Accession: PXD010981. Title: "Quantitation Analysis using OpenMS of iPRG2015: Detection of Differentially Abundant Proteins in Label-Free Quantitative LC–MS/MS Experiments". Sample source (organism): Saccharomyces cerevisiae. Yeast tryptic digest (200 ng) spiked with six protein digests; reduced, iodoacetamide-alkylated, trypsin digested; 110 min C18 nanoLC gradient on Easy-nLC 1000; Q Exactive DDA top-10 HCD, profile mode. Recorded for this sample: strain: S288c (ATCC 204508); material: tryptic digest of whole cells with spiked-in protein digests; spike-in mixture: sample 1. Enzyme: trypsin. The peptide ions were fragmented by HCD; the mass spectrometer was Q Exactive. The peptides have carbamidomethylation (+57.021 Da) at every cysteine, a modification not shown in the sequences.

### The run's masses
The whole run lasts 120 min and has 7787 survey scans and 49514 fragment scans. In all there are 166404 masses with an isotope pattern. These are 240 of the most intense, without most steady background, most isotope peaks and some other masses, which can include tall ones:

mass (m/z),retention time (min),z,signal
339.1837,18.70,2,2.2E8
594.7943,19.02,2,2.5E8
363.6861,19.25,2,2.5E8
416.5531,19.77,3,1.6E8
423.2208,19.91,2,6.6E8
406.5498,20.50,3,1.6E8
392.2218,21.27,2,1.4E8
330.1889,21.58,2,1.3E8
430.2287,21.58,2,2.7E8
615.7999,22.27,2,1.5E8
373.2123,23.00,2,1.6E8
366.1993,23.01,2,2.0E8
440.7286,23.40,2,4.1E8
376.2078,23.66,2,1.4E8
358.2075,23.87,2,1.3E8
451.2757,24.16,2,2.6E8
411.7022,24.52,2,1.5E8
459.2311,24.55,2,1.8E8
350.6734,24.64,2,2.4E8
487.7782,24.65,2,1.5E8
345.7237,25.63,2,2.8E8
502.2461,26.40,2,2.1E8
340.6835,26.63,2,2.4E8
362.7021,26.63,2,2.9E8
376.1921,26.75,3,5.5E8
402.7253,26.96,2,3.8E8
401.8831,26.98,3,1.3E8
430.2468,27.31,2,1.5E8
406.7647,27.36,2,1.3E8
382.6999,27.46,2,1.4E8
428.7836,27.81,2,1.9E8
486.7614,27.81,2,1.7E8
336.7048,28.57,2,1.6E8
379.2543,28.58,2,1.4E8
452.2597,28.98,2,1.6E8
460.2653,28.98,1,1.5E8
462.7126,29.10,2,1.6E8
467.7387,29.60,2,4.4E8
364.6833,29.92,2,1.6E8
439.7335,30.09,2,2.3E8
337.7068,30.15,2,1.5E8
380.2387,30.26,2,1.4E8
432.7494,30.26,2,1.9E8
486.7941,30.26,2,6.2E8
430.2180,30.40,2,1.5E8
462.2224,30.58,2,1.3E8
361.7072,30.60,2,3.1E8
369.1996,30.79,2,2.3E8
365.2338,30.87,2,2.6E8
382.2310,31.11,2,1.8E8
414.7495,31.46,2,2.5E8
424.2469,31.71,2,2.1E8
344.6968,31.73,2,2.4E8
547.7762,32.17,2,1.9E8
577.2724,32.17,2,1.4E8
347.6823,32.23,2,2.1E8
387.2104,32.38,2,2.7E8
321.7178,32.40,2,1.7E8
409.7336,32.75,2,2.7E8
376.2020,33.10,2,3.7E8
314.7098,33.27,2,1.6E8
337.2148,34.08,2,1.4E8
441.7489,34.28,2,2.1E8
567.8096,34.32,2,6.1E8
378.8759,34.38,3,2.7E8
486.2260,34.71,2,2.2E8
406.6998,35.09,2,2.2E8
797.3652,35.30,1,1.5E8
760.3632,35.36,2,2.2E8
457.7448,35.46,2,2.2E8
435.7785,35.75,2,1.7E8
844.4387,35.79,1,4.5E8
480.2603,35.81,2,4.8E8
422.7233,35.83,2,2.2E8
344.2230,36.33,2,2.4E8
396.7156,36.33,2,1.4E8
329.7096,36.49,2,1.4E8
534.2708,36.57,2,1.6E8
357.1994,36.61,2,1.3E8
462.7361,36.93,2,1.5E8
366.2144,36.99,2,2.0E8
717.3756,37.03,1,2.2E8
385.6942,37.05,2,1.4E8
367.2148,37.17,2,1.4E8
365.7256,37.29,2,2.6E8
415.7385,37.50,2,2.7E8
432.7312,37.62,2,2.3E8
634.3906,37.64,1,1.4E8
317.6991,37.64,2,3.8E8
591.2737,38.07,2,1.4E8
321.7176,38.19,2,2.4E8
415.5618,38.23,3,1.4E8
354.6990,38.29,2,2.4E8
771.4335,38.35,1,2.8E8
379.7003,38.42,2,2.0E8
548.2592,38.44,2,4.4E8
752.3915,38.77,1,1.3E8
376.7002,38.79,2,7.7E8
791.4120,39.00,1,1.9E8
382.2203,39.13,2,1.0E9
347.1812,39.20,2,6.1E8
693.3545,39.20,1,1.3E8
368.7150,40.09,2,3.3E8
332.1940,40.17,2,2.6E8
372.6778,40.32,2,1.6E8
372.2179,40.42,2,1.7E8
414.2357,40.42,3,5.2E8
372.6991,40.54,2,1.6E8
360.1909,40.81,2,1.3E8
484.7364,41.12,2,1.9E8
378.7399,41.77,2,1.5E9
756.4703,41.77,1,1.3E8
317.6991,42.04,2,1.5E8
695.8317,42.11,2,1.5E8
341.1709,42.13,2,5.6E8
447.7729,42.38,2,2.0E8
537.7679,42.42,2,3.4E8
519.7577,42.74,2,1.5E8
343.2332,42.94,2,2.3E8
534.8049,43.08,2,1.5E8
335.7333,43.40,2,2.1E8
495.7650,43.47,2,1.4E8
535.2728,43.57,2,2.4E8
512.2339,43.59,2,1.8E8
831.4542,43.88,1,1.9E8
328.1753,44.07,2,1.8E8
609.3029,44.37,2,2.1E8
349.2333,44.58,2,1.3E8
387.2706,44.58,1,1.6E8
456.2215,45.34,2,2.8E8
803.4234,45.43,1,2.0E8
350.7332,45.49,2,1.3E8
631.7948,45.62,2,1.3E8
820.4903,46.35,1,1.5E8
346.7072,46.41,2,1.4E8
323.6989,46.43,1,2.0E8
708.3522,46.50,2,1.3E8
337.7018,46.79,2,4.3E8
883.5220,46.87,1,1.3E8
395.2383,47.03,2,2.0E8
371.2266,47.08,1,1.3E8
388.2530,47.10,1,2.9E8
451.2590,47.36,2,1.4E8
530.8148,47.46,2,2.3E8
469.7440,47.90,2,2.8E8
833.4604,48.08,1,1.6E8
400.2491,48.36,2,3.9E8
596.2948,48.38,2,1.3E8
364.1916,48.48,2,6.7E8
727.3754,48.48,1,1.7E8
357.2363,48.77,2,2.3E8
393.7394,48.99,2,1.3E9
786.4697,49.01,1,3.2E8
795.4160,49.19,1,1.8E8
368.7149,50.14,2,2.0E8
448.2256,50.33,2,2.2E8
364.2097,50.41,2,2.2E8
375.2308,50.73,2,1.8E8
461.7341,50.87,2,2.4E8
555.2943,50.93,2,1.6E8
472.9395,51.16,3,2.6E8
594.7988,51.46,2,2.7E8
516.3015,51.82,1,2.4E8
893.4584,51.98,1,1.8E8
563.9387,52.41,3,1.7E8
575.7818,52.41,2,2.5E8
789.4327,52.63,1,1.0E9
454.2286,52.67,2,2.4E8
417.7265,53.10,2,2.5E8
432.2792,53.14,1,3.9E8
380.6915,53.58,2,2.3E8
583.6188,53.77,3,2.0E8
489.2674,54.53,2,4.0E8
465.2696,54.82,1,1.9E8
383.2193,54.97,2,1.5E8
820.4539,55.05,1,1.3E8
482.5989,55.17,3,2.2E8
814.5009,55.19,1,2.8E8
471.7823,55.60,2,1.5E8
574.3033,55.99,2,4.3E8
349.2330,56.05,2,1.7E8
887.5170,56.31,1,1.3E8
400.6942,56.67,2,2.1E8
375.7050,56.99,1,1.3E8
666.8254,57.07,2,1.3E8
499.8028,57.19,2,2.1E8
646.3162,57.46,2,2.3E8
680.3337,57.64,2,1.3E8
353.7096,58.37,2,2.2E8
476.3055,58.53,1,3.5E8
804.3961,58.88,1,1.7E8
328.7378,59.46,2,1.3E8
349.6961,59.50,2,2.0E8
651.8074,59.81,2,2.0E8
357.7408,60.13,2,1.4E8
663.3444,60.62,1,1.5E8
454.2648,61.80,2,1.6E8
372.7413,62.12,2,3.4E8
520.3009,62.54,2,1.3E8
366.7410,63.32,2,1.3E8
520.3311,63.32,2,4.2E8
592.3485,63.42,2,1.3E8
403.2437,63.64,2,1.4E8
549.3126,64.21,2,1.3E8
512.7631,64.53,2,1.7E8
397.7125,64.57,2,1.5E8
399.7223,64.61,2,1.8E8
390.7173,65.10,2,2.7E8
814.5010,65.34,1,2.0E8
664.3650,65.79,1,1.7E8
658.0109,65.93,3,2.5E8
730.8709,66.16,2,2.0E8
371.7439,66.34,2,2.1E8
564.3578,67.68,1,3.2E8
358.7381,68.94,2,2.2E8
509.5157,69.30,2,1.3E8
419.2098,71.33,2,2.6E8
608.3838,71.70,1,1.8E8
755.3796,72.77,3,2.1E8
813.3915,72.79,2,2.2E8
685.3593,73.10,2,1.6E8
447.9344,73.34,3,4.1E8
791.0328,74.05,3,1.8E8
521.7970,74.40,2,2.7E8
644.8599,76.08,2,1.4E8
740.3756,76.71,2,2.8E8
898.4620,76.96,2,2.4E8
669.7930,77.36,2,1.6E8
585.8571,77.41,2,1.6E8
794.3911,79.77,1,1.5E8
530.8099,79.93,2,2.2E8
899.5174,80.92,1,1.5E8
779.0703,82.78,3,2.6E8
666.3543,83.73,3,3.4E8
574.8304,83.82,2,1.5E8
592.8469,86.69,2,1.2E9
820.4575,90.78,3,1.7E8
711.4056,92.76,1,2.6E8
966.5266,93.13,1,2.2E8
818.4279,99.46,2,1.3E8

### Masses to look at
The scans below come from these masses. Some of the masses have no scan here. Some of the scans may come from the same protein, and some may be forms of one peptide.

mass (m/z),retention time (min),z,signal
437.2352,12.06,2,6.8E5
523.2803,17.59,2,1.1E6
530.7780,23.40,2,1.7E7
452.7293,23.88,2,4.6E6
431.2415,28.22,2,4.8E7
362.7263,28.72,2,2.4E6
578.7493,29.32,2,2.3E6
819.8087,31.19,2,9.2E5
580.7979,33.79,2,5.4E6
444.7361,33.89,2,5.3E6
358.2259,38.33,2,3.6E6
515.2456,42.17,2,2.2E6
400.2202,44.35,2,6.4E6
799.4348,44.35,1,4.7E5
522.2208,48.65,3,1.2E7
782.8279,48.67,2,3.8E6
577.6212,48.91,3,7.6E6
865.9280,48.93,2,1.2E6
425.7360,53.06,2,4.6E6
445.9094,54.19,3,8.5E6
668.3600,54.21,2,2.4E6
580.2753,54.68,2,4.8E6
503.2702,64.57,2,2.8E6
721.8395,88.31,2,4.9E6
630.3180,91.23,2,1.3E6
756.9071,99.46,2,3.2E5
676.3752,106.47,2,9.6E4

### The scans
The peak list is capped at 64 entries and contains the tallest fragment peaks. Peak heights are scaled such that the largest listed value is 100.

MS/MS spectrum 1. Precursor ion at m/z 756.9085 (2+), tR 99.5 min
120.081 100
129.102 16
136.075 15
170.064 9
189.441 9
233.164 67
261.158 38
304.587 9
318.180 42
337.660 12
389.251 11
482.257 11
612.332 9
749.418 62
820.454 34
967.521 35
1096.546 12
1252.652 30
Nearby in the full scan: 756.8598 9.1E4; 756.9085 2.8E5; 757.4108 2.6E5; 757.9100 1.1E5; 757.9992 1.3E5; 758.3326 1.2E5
Identified fragments: y4 = 482.257, y7 = 749.418, y8 = 820.454, y9 = 967.521, y12 = 1252.652, b2 = 261.158, b3 = 318.180, y1-18 = 129.102, a2 = 233.164, immonium F = 120.081
Candidates: {"FLGVEFAPAVTSFK": "confident"}
Source protein: DNA repair protein RAD4 (RAD4, P14736)

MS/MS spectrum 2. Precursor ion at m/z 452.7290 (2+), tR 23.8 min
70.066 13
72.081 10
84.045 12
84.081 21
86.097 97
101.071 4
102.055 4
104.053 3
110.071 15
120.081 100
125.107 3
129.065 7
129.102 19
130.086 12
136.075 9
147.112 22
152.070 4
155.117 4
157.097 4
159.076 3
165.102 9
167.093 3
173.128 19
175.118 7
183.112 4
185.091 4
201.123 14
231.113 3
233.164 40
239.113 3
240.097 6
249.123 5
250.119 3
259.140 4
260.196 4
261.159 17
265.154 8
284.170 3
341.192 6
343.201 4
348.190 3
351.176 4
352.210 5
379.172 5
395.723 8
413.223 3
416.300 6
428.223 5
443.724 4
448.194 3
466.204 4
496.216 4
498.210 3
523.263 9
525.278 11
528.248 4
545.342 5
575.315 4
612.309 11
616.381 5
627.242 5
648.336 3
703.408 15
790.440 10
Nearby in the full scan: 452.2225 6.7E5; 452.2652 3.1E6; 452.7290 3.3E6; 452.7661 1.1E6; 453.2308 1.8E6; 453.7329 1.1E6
Identified fragments: y1 = 147.112, y2 = 260.196, y5 = 648.336, y1-18 = 129.102, y1-17 = 130.086, b2-18 = 239.113, b2-17 = 240.097, b4-18 = 496.216, a1 = 101.071, precursor-18(2+) = 443.724, immonium E-18 = 84.045, immonium K-17 = 84.081, immonium L/I = 86.097, immonium E = 102.055, immonium M = 104.053
Candidates: {"QQEQMLK": "probable"}
Source protein: ATP-dependent RNA helicase DRS1 (DRS1, P32892)

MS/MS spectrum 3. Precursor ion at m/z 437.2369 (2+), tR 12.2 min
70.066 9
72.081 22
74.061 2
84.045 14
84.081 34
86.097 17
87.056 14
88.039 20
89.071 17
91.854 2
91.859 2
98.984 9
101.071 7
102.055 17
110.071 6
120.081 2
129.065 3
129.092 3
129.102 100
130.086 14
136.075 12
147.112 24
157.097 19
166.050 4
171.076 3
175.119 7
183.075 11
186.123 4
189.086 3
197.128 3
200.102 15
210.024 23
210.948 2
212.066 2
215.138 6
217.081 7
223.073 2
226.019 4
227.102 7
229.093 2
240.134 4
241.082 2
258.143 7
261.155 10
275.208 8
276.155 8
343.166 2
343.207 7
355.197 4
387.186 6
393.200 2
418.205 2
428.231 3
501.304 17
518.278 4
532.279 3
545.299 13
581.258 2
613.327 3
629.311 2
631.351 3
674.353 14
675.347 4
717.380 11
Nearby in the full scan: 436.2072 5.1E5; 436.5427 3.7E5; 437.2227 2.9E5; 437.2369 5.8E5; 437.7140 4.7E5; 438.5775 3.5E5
Identified fragments: y1 = 147.112, y2 = 275.208, y4 = 501.304, y6 = 717.380, b2 = 157.097, b3 = 258.143, y1-17 = 130.086, b3-18 = 240.134, b6-18 = 581.258, a2 = 129.102, precursor-18(2+) = 428.231, internal PEK = 355.197, immonium P = 70.066, immonium V = 72.081, immonium T = 74.061, immonium E-18 = 84.045, immonium K-17 = 84.081, immonium D = 88.039, immonium E = 102.055
Candidates: {"GVTDPEKK": "probable"}
Source protein: GMP synthase [glutamine-hydrolyzing] (GUA1, P38625)

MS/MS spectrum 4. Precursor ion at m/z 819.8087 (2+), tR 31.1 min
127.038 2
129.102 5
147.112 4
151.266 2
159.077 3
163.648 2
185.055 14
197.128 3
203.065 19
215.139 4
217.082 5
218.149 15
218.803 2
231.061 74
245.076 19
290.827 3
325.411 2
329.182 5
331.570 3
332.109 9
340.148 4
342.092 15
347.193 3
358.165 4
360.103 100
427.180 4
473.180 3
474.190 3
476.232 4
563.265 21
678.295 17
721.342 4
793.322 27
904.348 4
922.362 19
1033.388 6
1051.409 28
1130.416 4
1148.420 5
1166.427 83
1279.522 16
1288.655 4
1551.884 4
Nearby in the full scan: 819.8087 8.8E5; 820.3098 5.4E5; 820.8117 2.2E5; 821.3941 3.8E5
Identified fragments: y1 = 147.112, y2 = 218.149, y3 = 347.193, y4 = 476.232, y5 = 563.265, y6 = 678.295, y7 = 793.322, y8 = 922.362, y9 = 1051.409, y10 = 1166.427, y11 = 1279.522, b2 = 231.061, b3 = 360.103, b4 = 473.180, y1-18 = 129.102, y3-18 = 329.182, y8-18 = 904.348, y9-18 = 1033.388, y10-18 = 1148.420, b3-18 = 342.092, a2 = 203.065, a3 = 332.109, internal SE = 217.082, internal DE = 245.076
Candidates: {"DDEIDEEDDSEEAK": "confident"}
Source protein: ATP-dependent RNA helicase DRS1 (DRS1, P32892)

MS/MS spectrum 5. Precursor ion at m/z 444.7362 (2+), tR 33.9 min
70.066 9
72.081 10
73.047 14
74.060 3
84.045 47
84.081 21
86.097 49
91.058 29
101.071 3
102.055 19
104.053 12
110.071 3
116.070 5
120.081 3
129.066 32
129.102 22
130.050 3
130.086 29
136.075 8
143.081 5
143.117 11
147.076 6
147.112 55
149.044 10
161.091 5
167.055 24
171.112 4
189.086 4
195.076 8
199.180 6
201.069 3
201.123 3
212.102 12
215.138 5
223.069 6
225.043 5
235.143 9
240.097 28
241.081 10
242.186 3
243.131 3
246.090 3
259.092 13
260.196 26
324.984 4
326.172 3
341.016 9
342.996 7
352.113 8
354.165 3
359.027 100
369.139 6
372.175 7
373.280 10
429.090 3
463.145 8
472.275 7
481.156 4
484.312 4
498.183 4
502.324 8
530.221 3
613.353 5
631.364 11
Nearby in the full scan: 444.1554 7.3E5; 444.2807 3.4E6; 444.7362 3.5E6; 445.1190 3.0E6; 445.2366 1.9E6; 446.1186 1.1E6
Identified fragments: y1 = 147.112, y2 = 260.196, y3 = 373.280, y4 = 502.324, y5 = 631.364, y1-18 = 129.102, y1-17 = 130.086, y2-18 = 242.186, y4-18 = 484.312, y5-18 = 613.353, b2-18 = 240.097, b2-17 = 241.081, b3-18 = 369.139, b4-18 = 498.183, a1 = 102.055, internal EEL-18 = 354.165, internal EEL = 372.175, immonium E-18 = 84.045, immonium K-17 = 84.081, immonium L/I = 86.097, immonium Q = 101.071
Candidates: {"EQEELLK": "possible", "EQEELIK": "possible"}
Source protein: Eisosome protein 1 (EIS1, Q05050) (or a close relative)

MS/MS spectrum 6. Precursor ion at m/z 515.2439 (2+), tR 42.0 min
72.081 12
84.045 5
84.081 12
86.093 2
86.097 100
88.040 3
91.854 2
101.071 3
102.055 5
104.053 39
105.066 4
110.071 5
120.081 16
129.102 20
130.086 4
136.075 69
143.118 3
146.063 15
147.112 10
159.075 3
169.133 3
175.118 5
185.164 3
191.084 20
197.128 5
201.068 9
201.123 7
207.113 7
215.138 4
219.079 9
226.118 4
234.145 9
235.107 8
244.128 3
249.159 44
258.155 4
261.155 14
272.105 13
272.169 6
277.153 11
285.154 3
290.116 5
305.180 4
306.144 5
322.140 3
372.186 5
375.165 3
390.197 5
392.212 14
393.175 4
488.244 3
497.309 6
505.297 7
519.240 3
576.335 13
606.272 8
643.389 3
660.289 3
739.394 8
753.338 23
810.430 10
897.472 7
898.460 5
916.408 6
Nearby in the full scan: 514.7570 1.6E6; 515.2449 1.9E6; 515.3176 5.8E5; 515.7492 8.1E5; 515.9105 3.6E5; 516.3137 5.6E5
Identified fragments: y1 = 147.112, y2 = 261.155, y3 = 390.197, y4 = 519.240, y5 = 606.272, y6 = 753.338, y7 = 916.408, b2 = 277.153, y1-18 = 129.102, y1-17 = 130.086, y2-17 = 244.128, y3-18 = 372.186, a2 = 249.159, internal FS-28 = 207.113, internal FS = 235.107, immonium E-18 = 84.045, immonium K-17 = 84.081, immonium L/I = 86.097, immonium E = 102.055, immonium F = 120.081, immonium Y = 136.075
Candidates: {"IYFSEENK": "probable"}
Source protein: LSM1-LSM7 complex subunit LSM1 (LSM1, P47017)
Another precursor seems to contribute: MSAYAISASK [z=2] - b2 = 219.079, y2 = 234.145, b3 = 290.116, y3 = 305.180, y4 = 392.212, y5 = 505.297, y6 = 576.335, y7 = 739.394, y8 = 810.430

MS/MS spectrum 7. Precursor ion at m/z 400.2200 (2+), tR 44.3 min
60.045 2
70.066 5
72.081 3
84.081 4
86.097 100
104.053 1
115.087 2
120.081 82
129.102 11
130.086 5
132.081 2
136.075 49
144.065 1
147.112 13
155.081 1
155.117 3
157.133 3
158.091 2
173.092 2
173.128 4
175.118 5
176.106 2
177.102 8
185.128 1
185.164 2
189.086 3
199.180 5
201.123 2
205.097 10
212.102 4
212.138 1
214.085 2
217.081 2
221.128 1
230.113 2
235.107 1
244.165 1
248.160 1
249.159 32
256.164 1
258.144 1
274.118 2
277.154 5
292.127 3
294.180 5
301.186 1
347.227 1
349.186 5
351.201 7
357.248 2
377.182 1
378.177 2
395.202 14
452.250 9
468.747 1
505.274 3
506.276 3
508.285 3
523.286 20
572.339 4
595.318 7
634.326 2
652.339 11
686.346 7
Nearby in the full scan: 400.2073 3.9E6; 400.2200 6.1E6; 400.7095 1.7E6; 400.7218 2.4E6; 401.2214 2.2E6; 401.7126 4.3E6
Identified fragments: y1 = 147.112, y2 = 294.180, y3 = 351.201, y4 = 452.250, y5 = 523.286, y6 = 686.346, b2 = 277.154, y1-18 = 129.102, y1-17 = 130.086, y5-18 = 505.274, a2 = 249.159, internal AT-18 = 155.081, internal AT = 173.092, internal GF-28 = 177.102, internal GF = 205.097, internal ATG-18 = 212.102, internal ATG = 230.113, internal YA = 235.107, internal ATGF = 377.182, immonium K-17 = 84.081, immonium L/I = 86.097, immonium F = 120.081, immonium Y = 136.075
Candidates: {"LYATGFK": "confident"}
Source protein: Dihydroxy-acid dehydratase, mitochondrial (ILV3, P39522)

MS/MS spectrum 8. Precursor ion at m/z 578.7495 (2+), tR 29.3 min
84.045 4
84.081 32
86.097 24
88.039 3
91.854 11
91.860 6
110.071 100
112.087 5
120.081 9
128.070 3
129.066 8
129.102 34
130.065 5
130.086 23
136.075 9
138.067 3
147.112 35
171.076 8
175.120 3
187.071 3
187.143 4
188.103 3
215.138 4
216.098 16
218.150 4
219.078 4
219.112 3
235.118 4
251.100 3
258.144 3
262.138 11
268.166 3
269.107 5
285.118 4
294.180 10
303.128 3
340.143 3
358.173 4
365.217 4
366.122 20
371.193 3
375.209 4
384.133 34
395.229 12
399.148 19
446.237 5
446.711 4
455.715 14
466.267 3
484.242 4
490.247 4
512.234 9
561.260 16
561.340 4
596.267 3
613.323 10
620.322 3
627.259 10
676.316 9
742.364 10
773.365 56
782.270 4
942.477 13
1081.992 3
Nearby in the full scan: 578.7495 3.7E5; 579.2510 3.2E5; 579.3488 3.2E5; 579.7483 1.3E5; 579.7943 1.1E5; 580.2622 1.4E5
Identified fragments: y1 = 147.112, y2 = 262.138, y4 = 490.247, y6 = 676.316, y7 = 773.365, y8(2+) = 455.715, b3 = 384.133, b7 = 782.270, y1-18 = 129.102, y1-17 = 130.086, y8-18(2+) = 446.711, y9-18(2+) = 512.234, b3-18 = 366.122, a1 = 88.039, a2 = 219.078, internal GE = 187.071, internal HP = 235.118, internal MH = 269.107, internal PGED = 399.148, internal PGEDID = 627.259, immonium E-18 = 84.045, immonium K-17 = 84.081, immonium L/I = 86.097, immonium H = 110.071
Candidates: {"DMHPGEDIDK": "confident"}
Source protein: Eisosome protein 1 (EIS1, Q05050)

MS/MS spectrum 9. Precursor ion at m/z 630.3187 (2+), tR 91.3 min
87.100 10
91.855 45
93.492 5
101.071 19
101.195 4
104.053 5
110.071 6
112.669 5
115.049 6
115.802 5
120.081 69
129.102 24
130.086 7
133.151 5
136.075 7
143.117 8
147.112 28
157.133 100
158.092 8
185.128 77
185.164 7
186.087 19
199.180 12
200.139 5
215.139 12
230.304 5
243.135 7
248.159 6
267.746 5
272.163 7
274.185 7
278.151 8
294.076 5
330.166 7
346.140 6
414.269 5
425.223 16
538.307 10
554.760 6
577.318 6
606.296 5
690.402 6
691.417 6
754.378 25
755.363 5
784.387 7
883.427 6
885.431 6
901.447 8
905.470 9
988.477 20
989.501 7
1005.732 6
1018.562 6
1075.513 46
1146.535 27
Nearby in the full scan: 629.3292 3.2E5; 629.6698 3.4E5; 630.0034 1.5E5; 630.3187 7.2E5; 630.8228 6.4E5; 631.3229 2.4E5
Identified fragments: y1 = 147.112, y2 = 278.151, y3 = 425.223, y4 = 538.307, y6 = 754.378, y7 = 901.447, y8 = 988.477, y9 = 1075.513, y10 = 1146.535, b2 = 185.128, b3 = 272.163, y1-18 = 129.102, y1-17 = 130.086, y7-18 = 883.427, a2 = 157.133, internal TDL = 330.166, immonium M = 104.053, immonium F = 120.081
Candidates: {"IASSFTDLFMK": "confident"}
Source protein: Putative methyltransferase YMR310C (YMR310C, Q04867)

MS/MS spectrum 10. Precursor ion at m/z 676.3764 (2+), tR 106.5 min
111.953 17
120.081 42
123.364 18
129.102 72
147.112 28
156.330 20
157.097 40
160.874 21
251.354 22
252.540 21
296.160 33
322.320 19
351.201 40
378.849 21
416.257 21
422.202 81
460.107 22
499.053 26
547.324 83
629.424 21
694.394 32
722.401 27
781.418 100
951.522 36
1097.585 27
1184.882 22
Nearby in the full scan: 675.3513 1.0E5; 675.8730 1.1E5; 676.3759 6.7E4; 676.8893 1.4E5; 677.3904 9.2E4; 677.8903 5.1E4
Identified fragments: -
Candidates: no peptide assigned

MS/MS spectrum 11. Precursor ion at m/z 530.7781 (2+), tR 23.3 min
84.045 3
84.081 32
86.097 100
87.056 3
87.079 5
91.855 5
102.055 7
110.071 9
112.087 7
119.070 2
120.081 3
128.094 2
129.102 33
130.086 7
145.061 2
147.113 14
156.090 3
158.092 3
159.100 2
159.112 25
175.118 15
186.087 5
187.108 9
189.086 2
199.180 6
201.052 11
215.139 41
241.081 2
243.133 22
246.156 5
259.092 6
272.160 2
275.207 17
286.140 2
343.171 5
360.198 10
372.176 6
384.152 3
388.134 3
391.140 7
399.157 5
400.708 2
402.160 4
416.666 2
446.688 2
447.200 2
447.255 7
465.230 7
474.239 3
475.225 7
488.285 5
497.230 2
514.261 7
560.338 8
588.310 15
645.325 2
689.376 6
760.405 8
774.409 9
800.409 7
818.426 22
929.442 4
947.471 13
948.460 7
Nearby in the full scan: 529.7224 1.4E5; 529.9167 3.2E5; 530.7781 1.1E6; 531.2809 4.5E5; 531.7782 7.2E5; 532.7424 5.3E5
Identified fragments: y1 = 147.113, y2 = 275.207, y6 = 689.376, y7 = 818.426, y8 = 947.471, y8(2+) = 474.239, b2 = 243.133, b3 = 372.176, y1-18 = 129.102, y1-17 = 130.086, y7-18 = 800.409, y7-18(2+) = 400.708, y8-18(2+) = 465.230, a2 = 215.139, internal EE-18 = 241.081, internal EE = 259.092, immonium E-18 = 84.045, immonium K-17 = 84.081, immonium L/I = 86.097, immonium E = 102.055
Candidates: {"IEEGDELKK": "likely"}
Source protein: Eisosome protein 1 (EIS1, Q05050), if the peptide is right

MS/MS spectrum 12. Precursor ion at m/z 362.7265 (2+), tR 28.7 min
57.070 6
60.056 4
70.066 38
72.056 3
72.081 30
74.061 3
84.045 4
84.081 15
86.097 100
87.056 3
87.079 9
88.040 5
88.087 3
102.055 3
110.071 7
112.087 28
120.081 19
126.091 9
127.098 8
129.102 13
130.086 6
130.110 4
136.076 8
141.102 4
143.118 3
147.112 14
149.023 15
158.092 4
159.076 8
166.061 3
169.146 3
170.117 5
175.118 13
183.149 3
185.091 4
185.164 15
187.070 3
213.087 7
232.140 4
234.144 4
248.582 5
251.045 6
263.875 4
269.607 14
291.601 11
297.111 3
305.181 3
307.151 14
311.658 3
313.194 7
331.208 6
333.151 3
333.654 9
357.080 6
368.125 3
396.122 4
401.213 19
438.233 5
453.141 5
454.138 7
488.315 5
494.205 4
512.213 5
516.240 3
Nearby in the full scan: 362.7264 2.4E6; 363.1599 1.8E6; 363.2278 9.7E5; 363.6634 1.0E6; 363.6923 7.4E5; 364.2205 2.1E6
Identified fragments: y1 = 147.112, y5 = 488.315, y6(2+) = 313.194, y1-18 = 129.102, y1-17 = 130.086, immonium V = 72.081, immonium K-17 = 84.081, immonium H = 110.071
Candidates: {"VHGKVGK": "possible"}
Source protein: DNA repair protein RAD4 (RAD4, P14736), if the peptide is right

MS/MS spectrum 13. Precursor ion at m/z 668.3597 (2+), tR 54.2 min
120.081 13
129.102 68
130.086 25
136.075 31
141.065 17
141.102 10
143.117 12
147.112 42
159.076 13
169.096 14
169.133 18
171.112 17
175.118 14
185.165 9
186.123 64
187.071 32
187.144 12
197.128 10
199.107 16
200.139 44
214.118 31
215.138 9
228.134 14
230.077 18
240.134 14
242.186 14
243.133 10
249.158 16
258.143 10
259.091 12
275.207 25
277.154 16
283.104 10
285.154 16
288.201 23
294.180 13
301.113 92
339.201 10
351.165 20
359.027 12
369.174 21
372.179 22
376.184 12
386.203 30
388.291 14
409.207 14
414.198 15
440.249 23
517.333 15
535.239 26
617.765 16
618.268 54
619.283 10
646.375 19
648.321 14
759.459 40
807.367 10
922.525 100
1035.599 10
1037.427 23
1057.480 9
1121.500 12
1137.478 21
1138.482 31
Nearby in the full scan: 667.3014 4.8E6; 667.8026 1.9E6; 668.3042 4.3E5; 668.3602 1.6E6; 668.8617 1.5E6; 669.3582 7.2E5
Identified fragments: y1 = 147.112, y2 = 275.207, y3 = 388.291, y4 = 517.333, y5 = 646.375, y6 = 759.459, y7 = 922.525, y8 = 1035.599, b2 = 187.071, b3 = 301.113, b4 = 414.198, y1-18 = 129.102, y1-17 = 130.086, b3-18 = 283.104, a2 = 159.076, a4 = 386.203, internal YIEE = 535.239, immonium Y = 136.075
Candidates: {"ADNIYIEEIKK": "confident"}
Source protein: GMP synthase [glutamine-hydrolyzing] (GUA1, P38625)

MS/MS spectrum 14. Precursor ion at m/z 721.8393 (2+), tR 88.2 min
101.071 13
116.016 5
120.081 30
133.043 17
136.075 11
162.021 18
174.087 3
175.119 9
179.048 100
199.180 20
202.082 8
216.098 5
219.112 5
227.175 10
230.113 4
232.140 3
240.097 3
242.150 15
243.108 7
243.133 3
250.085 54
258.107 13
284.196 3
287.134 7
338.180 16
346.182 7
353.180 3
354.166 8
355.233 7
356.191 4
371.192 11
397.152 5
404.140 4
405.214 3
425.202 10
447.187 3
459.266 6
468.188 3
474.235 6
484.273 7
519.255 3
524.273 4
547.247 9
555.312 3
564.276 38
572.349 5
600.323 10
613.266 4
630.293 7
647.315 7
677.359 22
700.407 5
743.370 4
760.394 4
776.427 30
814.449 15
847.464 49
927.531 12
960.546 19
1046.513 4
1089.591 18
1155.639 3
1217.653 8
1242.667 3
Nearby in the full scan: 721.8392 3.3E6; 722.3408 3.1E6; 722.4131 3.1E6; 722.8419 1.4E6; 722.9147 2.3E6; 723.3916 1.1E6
Identified fragments: y1 = 179.048, y2 = 250.085, y3 = 397.152, y4 = 468.188, b3 = 242.150, b4 = 405.214, b5 = 519.255, b6 = 647.315, b7 = 760.394, b10 = 1046.513, b6-17 = 630.293, b7-17 = 743.370, a2 = 101.071, internal SQA = 287.134, internal NQI = 356.191, immonium F = 120.081, immonium C(cam) = 133.043, immonium Y = 136.075
Candidates: {"AGLYNQISQAFAC": "confident"}
Source protein: GMP synthase [glutamine-hydrolyzing] (GUA1, P38625)

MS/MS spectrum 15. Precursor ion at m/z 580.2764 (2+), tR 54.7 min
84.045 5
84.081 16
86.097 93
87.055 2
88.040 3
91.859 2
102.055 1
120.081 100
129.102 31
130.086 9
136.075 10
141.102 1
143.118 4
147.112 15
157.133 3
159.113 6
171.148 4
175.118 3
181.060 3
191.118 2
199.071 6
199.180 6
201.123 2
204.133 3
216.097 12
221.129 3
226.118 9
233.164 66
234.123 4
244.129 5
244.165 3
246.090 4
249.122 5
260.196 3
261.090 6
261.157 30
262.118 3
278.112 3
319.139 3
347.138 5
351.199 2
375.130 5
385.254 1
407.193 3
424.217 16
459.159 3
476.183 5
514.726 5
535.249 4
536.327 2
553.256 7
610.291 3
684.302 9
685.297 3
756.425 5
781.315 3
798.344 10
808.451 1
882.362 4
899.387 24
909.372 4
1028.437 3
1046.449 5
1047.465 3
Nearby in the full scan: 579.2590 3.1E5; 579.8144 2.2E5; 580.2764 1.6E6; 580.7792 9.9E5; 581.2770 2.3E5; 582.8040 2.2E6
Identified fragments: y1 = 147.112, y3 = 424.217, y4 = 553.256, y5 = 684.302, y6 = 798.344, y8 = 1046.449, b2 = 261.157, b7 = 899.387, y1-18 = 129.102, y1-17 = 130.086, y2-17 = 244.129, y3-17 = 407.193, y4-18 = 535.249, y6-17 = 781.315, y8-18 = 1028.437, y8-18(2+) = 514.726, b7-17 = 882.362, a2 = 233.164, internal TN = 216.097, internal FT-28 = 221.129, internal NM = 246.090, internal FT = 249.122, internal ME = 261.090, internal YN = 278.112, internal TNM = 347.138, internal NME = 375.130, immonium E-18 = 84.045, immonium K-17 = 84.081, immonium L/I = 86.097, immonium N = 87.055, immonium E = 102.055, immonium F = 120.081, immonium Y = 136.075
Candidates: {"LFTNMEYNK": "confident"}
Source protein: Eisosome protein 1 (EIS1, Q05050)

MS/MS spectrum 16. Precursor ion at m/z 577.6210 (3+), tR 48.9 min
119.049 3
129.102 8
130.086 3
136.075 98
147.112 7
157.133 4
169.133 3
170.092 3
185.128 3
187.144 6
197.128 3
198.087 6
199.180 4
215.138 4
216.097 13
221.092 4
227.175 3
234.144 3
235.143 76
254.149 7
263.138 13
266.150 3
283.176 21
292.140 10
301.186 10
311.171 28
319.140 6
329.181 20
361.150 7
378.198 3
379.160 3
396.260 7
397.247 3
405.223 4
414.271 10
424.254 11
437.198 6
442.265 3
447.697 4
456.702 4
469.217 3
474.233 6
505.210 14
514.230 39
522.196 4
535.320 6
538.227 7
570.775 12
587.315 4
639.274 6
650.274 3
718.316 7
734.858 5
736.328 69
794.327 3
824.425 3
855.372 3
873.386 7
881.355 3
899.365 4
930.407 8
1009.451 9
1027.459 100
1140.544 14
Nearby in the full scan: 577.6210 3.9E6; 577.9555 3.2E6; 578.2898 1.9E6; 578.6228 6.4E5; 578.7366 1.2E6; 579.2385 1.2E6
Identified fragments: y1 = 147.112, y2 = 234.144, y4 = 378.198, y5 = 538.227, y6 = 639.274, y7 = 736.328, y8 = 873.386, y8(2+) = 437.198, y9 = 930.407, y10 = 1027.459, y10(2+) = 514.230, y11 = 1140.544, y11(2+) = 570.775, y15(2+) = 734.858, b2 = 263.138, y1-18 = 129.102, y1-17 = 130.086, y7-18 = 718.316, y8-18 = 855.372, y9-18(2+) = 456.702, y10-18 = 1009.451, a2 = 235.143, internal TI-28 = 187.144, internal TI-18 = 197.128, internal GGT-18 = 198.087, internal IL-28 = 199.180, internal TI = 215.138, internal GGT = 216.097, internal YG = 221.092, internal IL = 227.175, internal PGH = 292.140, internal GGTI = 329.181, internal YGGT = 379.160, internal LPGH = 405.223, internal PGHPTC = 650.274, immonium Y = 136.075
Candidates: {"VYGGTILPGHPTCGSSK": "confident"}
Source protein: Dihydroxy-acid dehydratase, mitochondrial (ILV3, P39522)

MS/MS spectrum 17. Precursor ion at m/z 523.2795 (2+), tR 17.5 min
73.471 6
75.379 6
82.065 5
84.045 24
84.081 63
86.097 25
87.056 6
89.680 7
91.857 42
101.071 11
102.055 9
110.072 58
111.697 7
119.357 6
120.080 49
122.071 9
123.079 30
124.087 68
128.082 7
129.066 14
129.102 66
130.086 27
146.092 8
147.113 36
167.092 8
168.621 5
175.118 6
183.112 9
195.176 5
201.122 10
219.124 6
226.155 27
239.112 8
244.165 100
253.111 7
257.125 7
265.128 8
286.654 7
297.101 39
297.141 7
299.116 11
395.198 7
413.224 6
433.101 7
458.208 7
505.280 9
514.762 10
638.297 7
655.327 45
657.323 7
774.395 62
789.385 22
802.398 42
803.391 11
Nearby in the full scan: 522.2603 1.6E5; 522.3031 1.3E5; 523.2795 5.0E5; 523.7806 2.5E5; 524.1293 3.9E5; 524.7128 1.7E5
Identified fragments: y1 = 147.113, y2 = 244.165, y4 = 505.280, b3 = 413.224, b5 = 655.327, b6 = 802.398, y1-18 = 129.102, y1-17 = 130.086, y2-18 = 226.155, b5-17 = 638.297, a6 = 774.395, precursor-17(2+) = 514.762, immonium Q-17 = 84.045, immonium K-17 = 84.081, immonium N = 87.056, immonium Q = 101.071, immonium F = 120.080
Candidates: {"RQQQNFPK": "confident"}
Source protein: LSM1-LSM7 complex subunit LSM1 (LSM1, P47017)

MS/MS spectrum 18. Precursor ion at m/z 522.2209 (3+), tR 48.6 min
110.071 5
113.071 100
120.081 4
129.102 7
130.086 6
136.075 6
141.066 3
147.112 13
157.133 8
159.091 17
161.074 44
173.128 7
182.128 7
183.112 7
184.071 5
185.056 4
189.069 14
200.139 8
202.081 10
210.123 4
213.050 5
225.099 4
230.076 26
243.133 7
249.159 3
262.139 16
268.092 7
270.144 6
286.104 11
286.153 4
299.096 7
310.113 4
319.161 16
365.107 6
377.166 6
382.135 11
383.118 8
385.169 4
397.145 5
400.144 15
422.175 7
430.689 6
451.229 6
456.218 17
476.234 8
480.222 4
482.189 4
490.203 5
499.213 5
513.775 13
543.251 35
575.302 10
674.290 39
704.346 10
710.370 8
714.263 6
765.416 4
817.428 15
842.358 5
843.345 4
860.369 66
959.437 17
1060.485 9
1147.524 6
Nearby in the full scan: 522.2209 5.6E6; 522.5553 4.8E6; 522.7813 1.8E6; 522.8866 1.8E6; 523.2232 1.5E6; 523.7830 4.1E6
Identified fragments: y1 = 147.112, y2 = 262.139, y3 = 319.161, y4 = 456.218, y5 = 543.251, y6 = 674.290, y7 = 860.369, y7(2+) = 430.689, y8 = 959.437, y8(2+) = 480.222, y9 = 1060.485, y10 = 1147.524, b2 = 189.069, y1-18 = 129.102, y1-17 = 130.086, y7-18 = 842.358, y7-17 = 843.345, y7-17(2+) = 422.175, a2 = 161.074, internal ND-28 = 202.081, internal SH = 225.099, internal ND = 230.076, internal VW = 286.153, internal HGD = 310.113, internal SHGD = 397.145, immonium H = 110.071, immonium W = 159.091
Candidates: {"GMNDSTVWMSHGDK": "confident"}
Source protein: GMP synthase [glutamine-hydrolyzing] (GUA1, P38625)

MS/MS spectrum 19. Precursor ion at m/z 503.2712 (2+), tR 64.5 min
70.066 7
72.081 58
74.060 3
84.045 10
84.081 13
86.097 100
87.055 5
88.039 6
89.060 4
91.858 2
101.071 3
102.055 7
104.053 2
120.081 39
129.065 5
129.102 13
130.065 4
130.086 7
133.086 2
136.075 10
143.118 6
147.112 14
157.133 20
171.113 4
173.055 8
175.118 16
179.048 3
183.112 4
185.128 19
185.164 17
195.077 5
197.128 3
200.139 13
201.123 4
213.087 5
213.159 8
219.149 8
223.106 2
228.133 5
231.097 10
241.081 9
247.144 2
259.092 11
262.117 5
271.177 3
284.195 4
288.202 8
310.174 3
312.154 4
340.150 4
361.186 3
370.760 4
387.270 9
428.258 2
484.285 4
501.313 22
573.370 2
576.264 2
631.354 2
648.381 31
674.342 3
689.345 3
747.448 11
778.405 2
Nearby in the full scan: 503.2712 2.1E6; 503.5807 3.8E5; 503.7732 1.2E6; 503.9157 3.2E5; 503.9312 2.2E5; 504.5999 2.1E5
Identified fragments: y1 = 175.118, y2 = 288.202, y3 = 387.270, y4 = 501.313, y5 = 648.381, y6 = 747.448, b2 = 259.092, y2-17 = 271.177, y4-17 = 484.285, y5-17 = 631.354, b2-18 = 241.081, b3-18 = 340.150, a1 = 102.055, a2 = 231.097, internal VI-28 = 185.164, internal VI = 213.159, internal VF-28 = 219.149, internal VF = 247.144, internal FN = 262.117, internal VFN = 361.186, immonium V = 72.081, immonium E-18 = 84.045, immonium L/I = 86.097, immonium N = 87.055, immonium F = 120.081
Candidates: {"EEVFNVIR": "confident"}
Source protein: Stress response protein NST1 (NST1, P53935)

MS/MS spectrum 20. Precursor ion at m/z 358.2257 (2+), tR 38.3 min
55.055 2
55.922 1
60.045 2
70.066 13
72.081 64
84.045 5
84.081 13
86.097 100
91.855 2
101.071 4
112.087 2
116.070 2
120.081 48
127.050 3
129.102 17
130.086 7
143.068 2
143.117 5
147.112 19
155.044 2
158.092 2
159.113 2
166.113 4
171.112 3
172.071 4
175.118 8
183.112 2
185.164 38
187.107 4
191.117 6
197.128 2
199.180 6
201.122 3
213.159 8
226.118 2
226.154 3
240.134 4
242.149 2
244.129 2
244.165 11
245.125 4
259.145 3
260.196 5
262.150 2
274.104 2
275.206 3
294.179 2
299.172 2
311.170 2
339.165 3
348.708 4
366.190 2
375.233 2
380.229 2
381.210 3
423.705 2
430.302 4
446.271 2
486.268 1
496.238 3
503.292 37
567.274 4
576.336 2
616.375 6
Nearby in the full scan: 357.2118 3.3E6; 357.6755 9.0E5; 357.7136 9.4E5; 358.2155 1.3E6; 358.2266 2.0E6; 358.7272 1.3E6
Identified fragments: y1 = 175.118, y2 = 262.150, y3 = 375.233, y4 = 446.271, y5 = 503.292, y6 = 616.375, b2 = 213.159, y1-17 = 158.092, y2-17 = 245.125, y5-17 = 486.268, a2 = 185.164, internal LG-28 = 143.117, internal LG = 171.112, internal LS-18 = 183.112, internal LS = 201.122, internal LGA = 242.149, immonium S = 60.045, immonium V = 72.081, immonium L/I = 86.097, immonium R-17 = 112.087
Candidates: {"VLGALSR": "confident"}
Source protein: ATP-dependent RNA helicase DRS1 (DRS1, P32892)

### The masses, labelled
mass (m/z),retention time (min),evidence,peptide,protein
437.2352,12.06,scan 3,GVTDPEKK,GUA1
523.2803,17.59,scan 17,RQQQNFPK,LSM1
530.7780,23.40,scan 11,IEEGDELKK (uncertain),"EIS1, if the peptide is right"
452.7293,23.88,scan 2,QQEQMLK,DRS1
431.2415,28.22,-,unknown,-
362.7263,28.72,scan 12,VHGKVGK (only a guess),"RAD4, if the peptide is right"
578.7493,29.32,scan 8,DMHPGEDIDK,EIS1
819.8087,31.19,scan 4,DDEIDEEDDSEEAK,DRS1
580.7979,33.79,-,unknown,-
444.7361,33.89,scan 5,EQEELLK (I or L uncertain),EIS1 (or a close relative)
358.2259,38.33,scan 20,VLGALSR,DRS1
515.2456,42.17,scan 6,IYFSEENK,LSM1
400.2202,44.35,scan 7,LYATGFK,ILV3
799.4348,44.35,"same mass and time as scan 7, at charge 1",LYATGFK,ILV3
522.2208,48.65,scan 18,GMNDSTVWMSHGDK,GUA1
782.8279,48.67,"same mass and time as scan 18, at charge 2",GMNDSTVWMSHGDK,GUA1
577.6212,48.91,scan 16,VYGGTILPGHPTCGSSK,ILV3
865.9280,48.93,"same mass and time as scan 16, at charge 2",VYGGTILPGHPTCGSSK,ILV3
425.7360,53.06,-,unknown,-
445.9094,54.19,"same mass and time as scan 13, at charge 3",ADNIYIEEIKK,GUA1
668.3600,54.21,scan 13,ADNIYIEEIKK,GUA1
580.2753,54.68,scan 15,LFTNMEYNK,EIS1
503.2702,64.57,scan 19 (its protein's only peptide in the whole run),EEVFNVIR,NST1 (rests on one peptide)
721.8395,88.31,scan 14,AGLYNQISQAFAC,GUA1
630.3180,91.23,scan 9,IASSFTDLFMK,YMR310C
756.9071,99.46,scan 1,FLGVEFAPAVTSFK,RAD4
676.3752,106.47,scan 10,unknown,-

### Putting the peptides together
- Scans 2, 4 and 20: 3 peptides of ATP-dependent RNA helicase DRS1 (DRS1, P32892). These scans cover residues 199-212, 345-351 and 688-694 of its 752 residues.
- Scans 3, 13, 14 and 18: 4 peptides of GMP synthase [glutamine-hydrolyzing] (GUA1, P38625). These scans cover residues 128-141, 296-303 and 427-450 of its 525 residues.
- Scans 5, 8 and 15: 3 peptides of Eisosome protein 1 (EIS1, Q05050). These scans cover residues 297-306, 351-359 and 536-542 of its 843 residues. 1 of the peptides could also come from a close relative. Scan 11 may belong here too.
- Scans 6 and 17: 2 peptides of LSM1-LSM7 complex subunit LSM1 (LSM1, P47017). These scans cover residues 17-24 and 86-93 of its 172 residues.
- Scans 7 and 16: 2 peptides of Dihydroxy-acid dehydratase, mitochondrial (ILV3, P39522). These scans cover residues 43-49 and 164-180 of its 585 residues.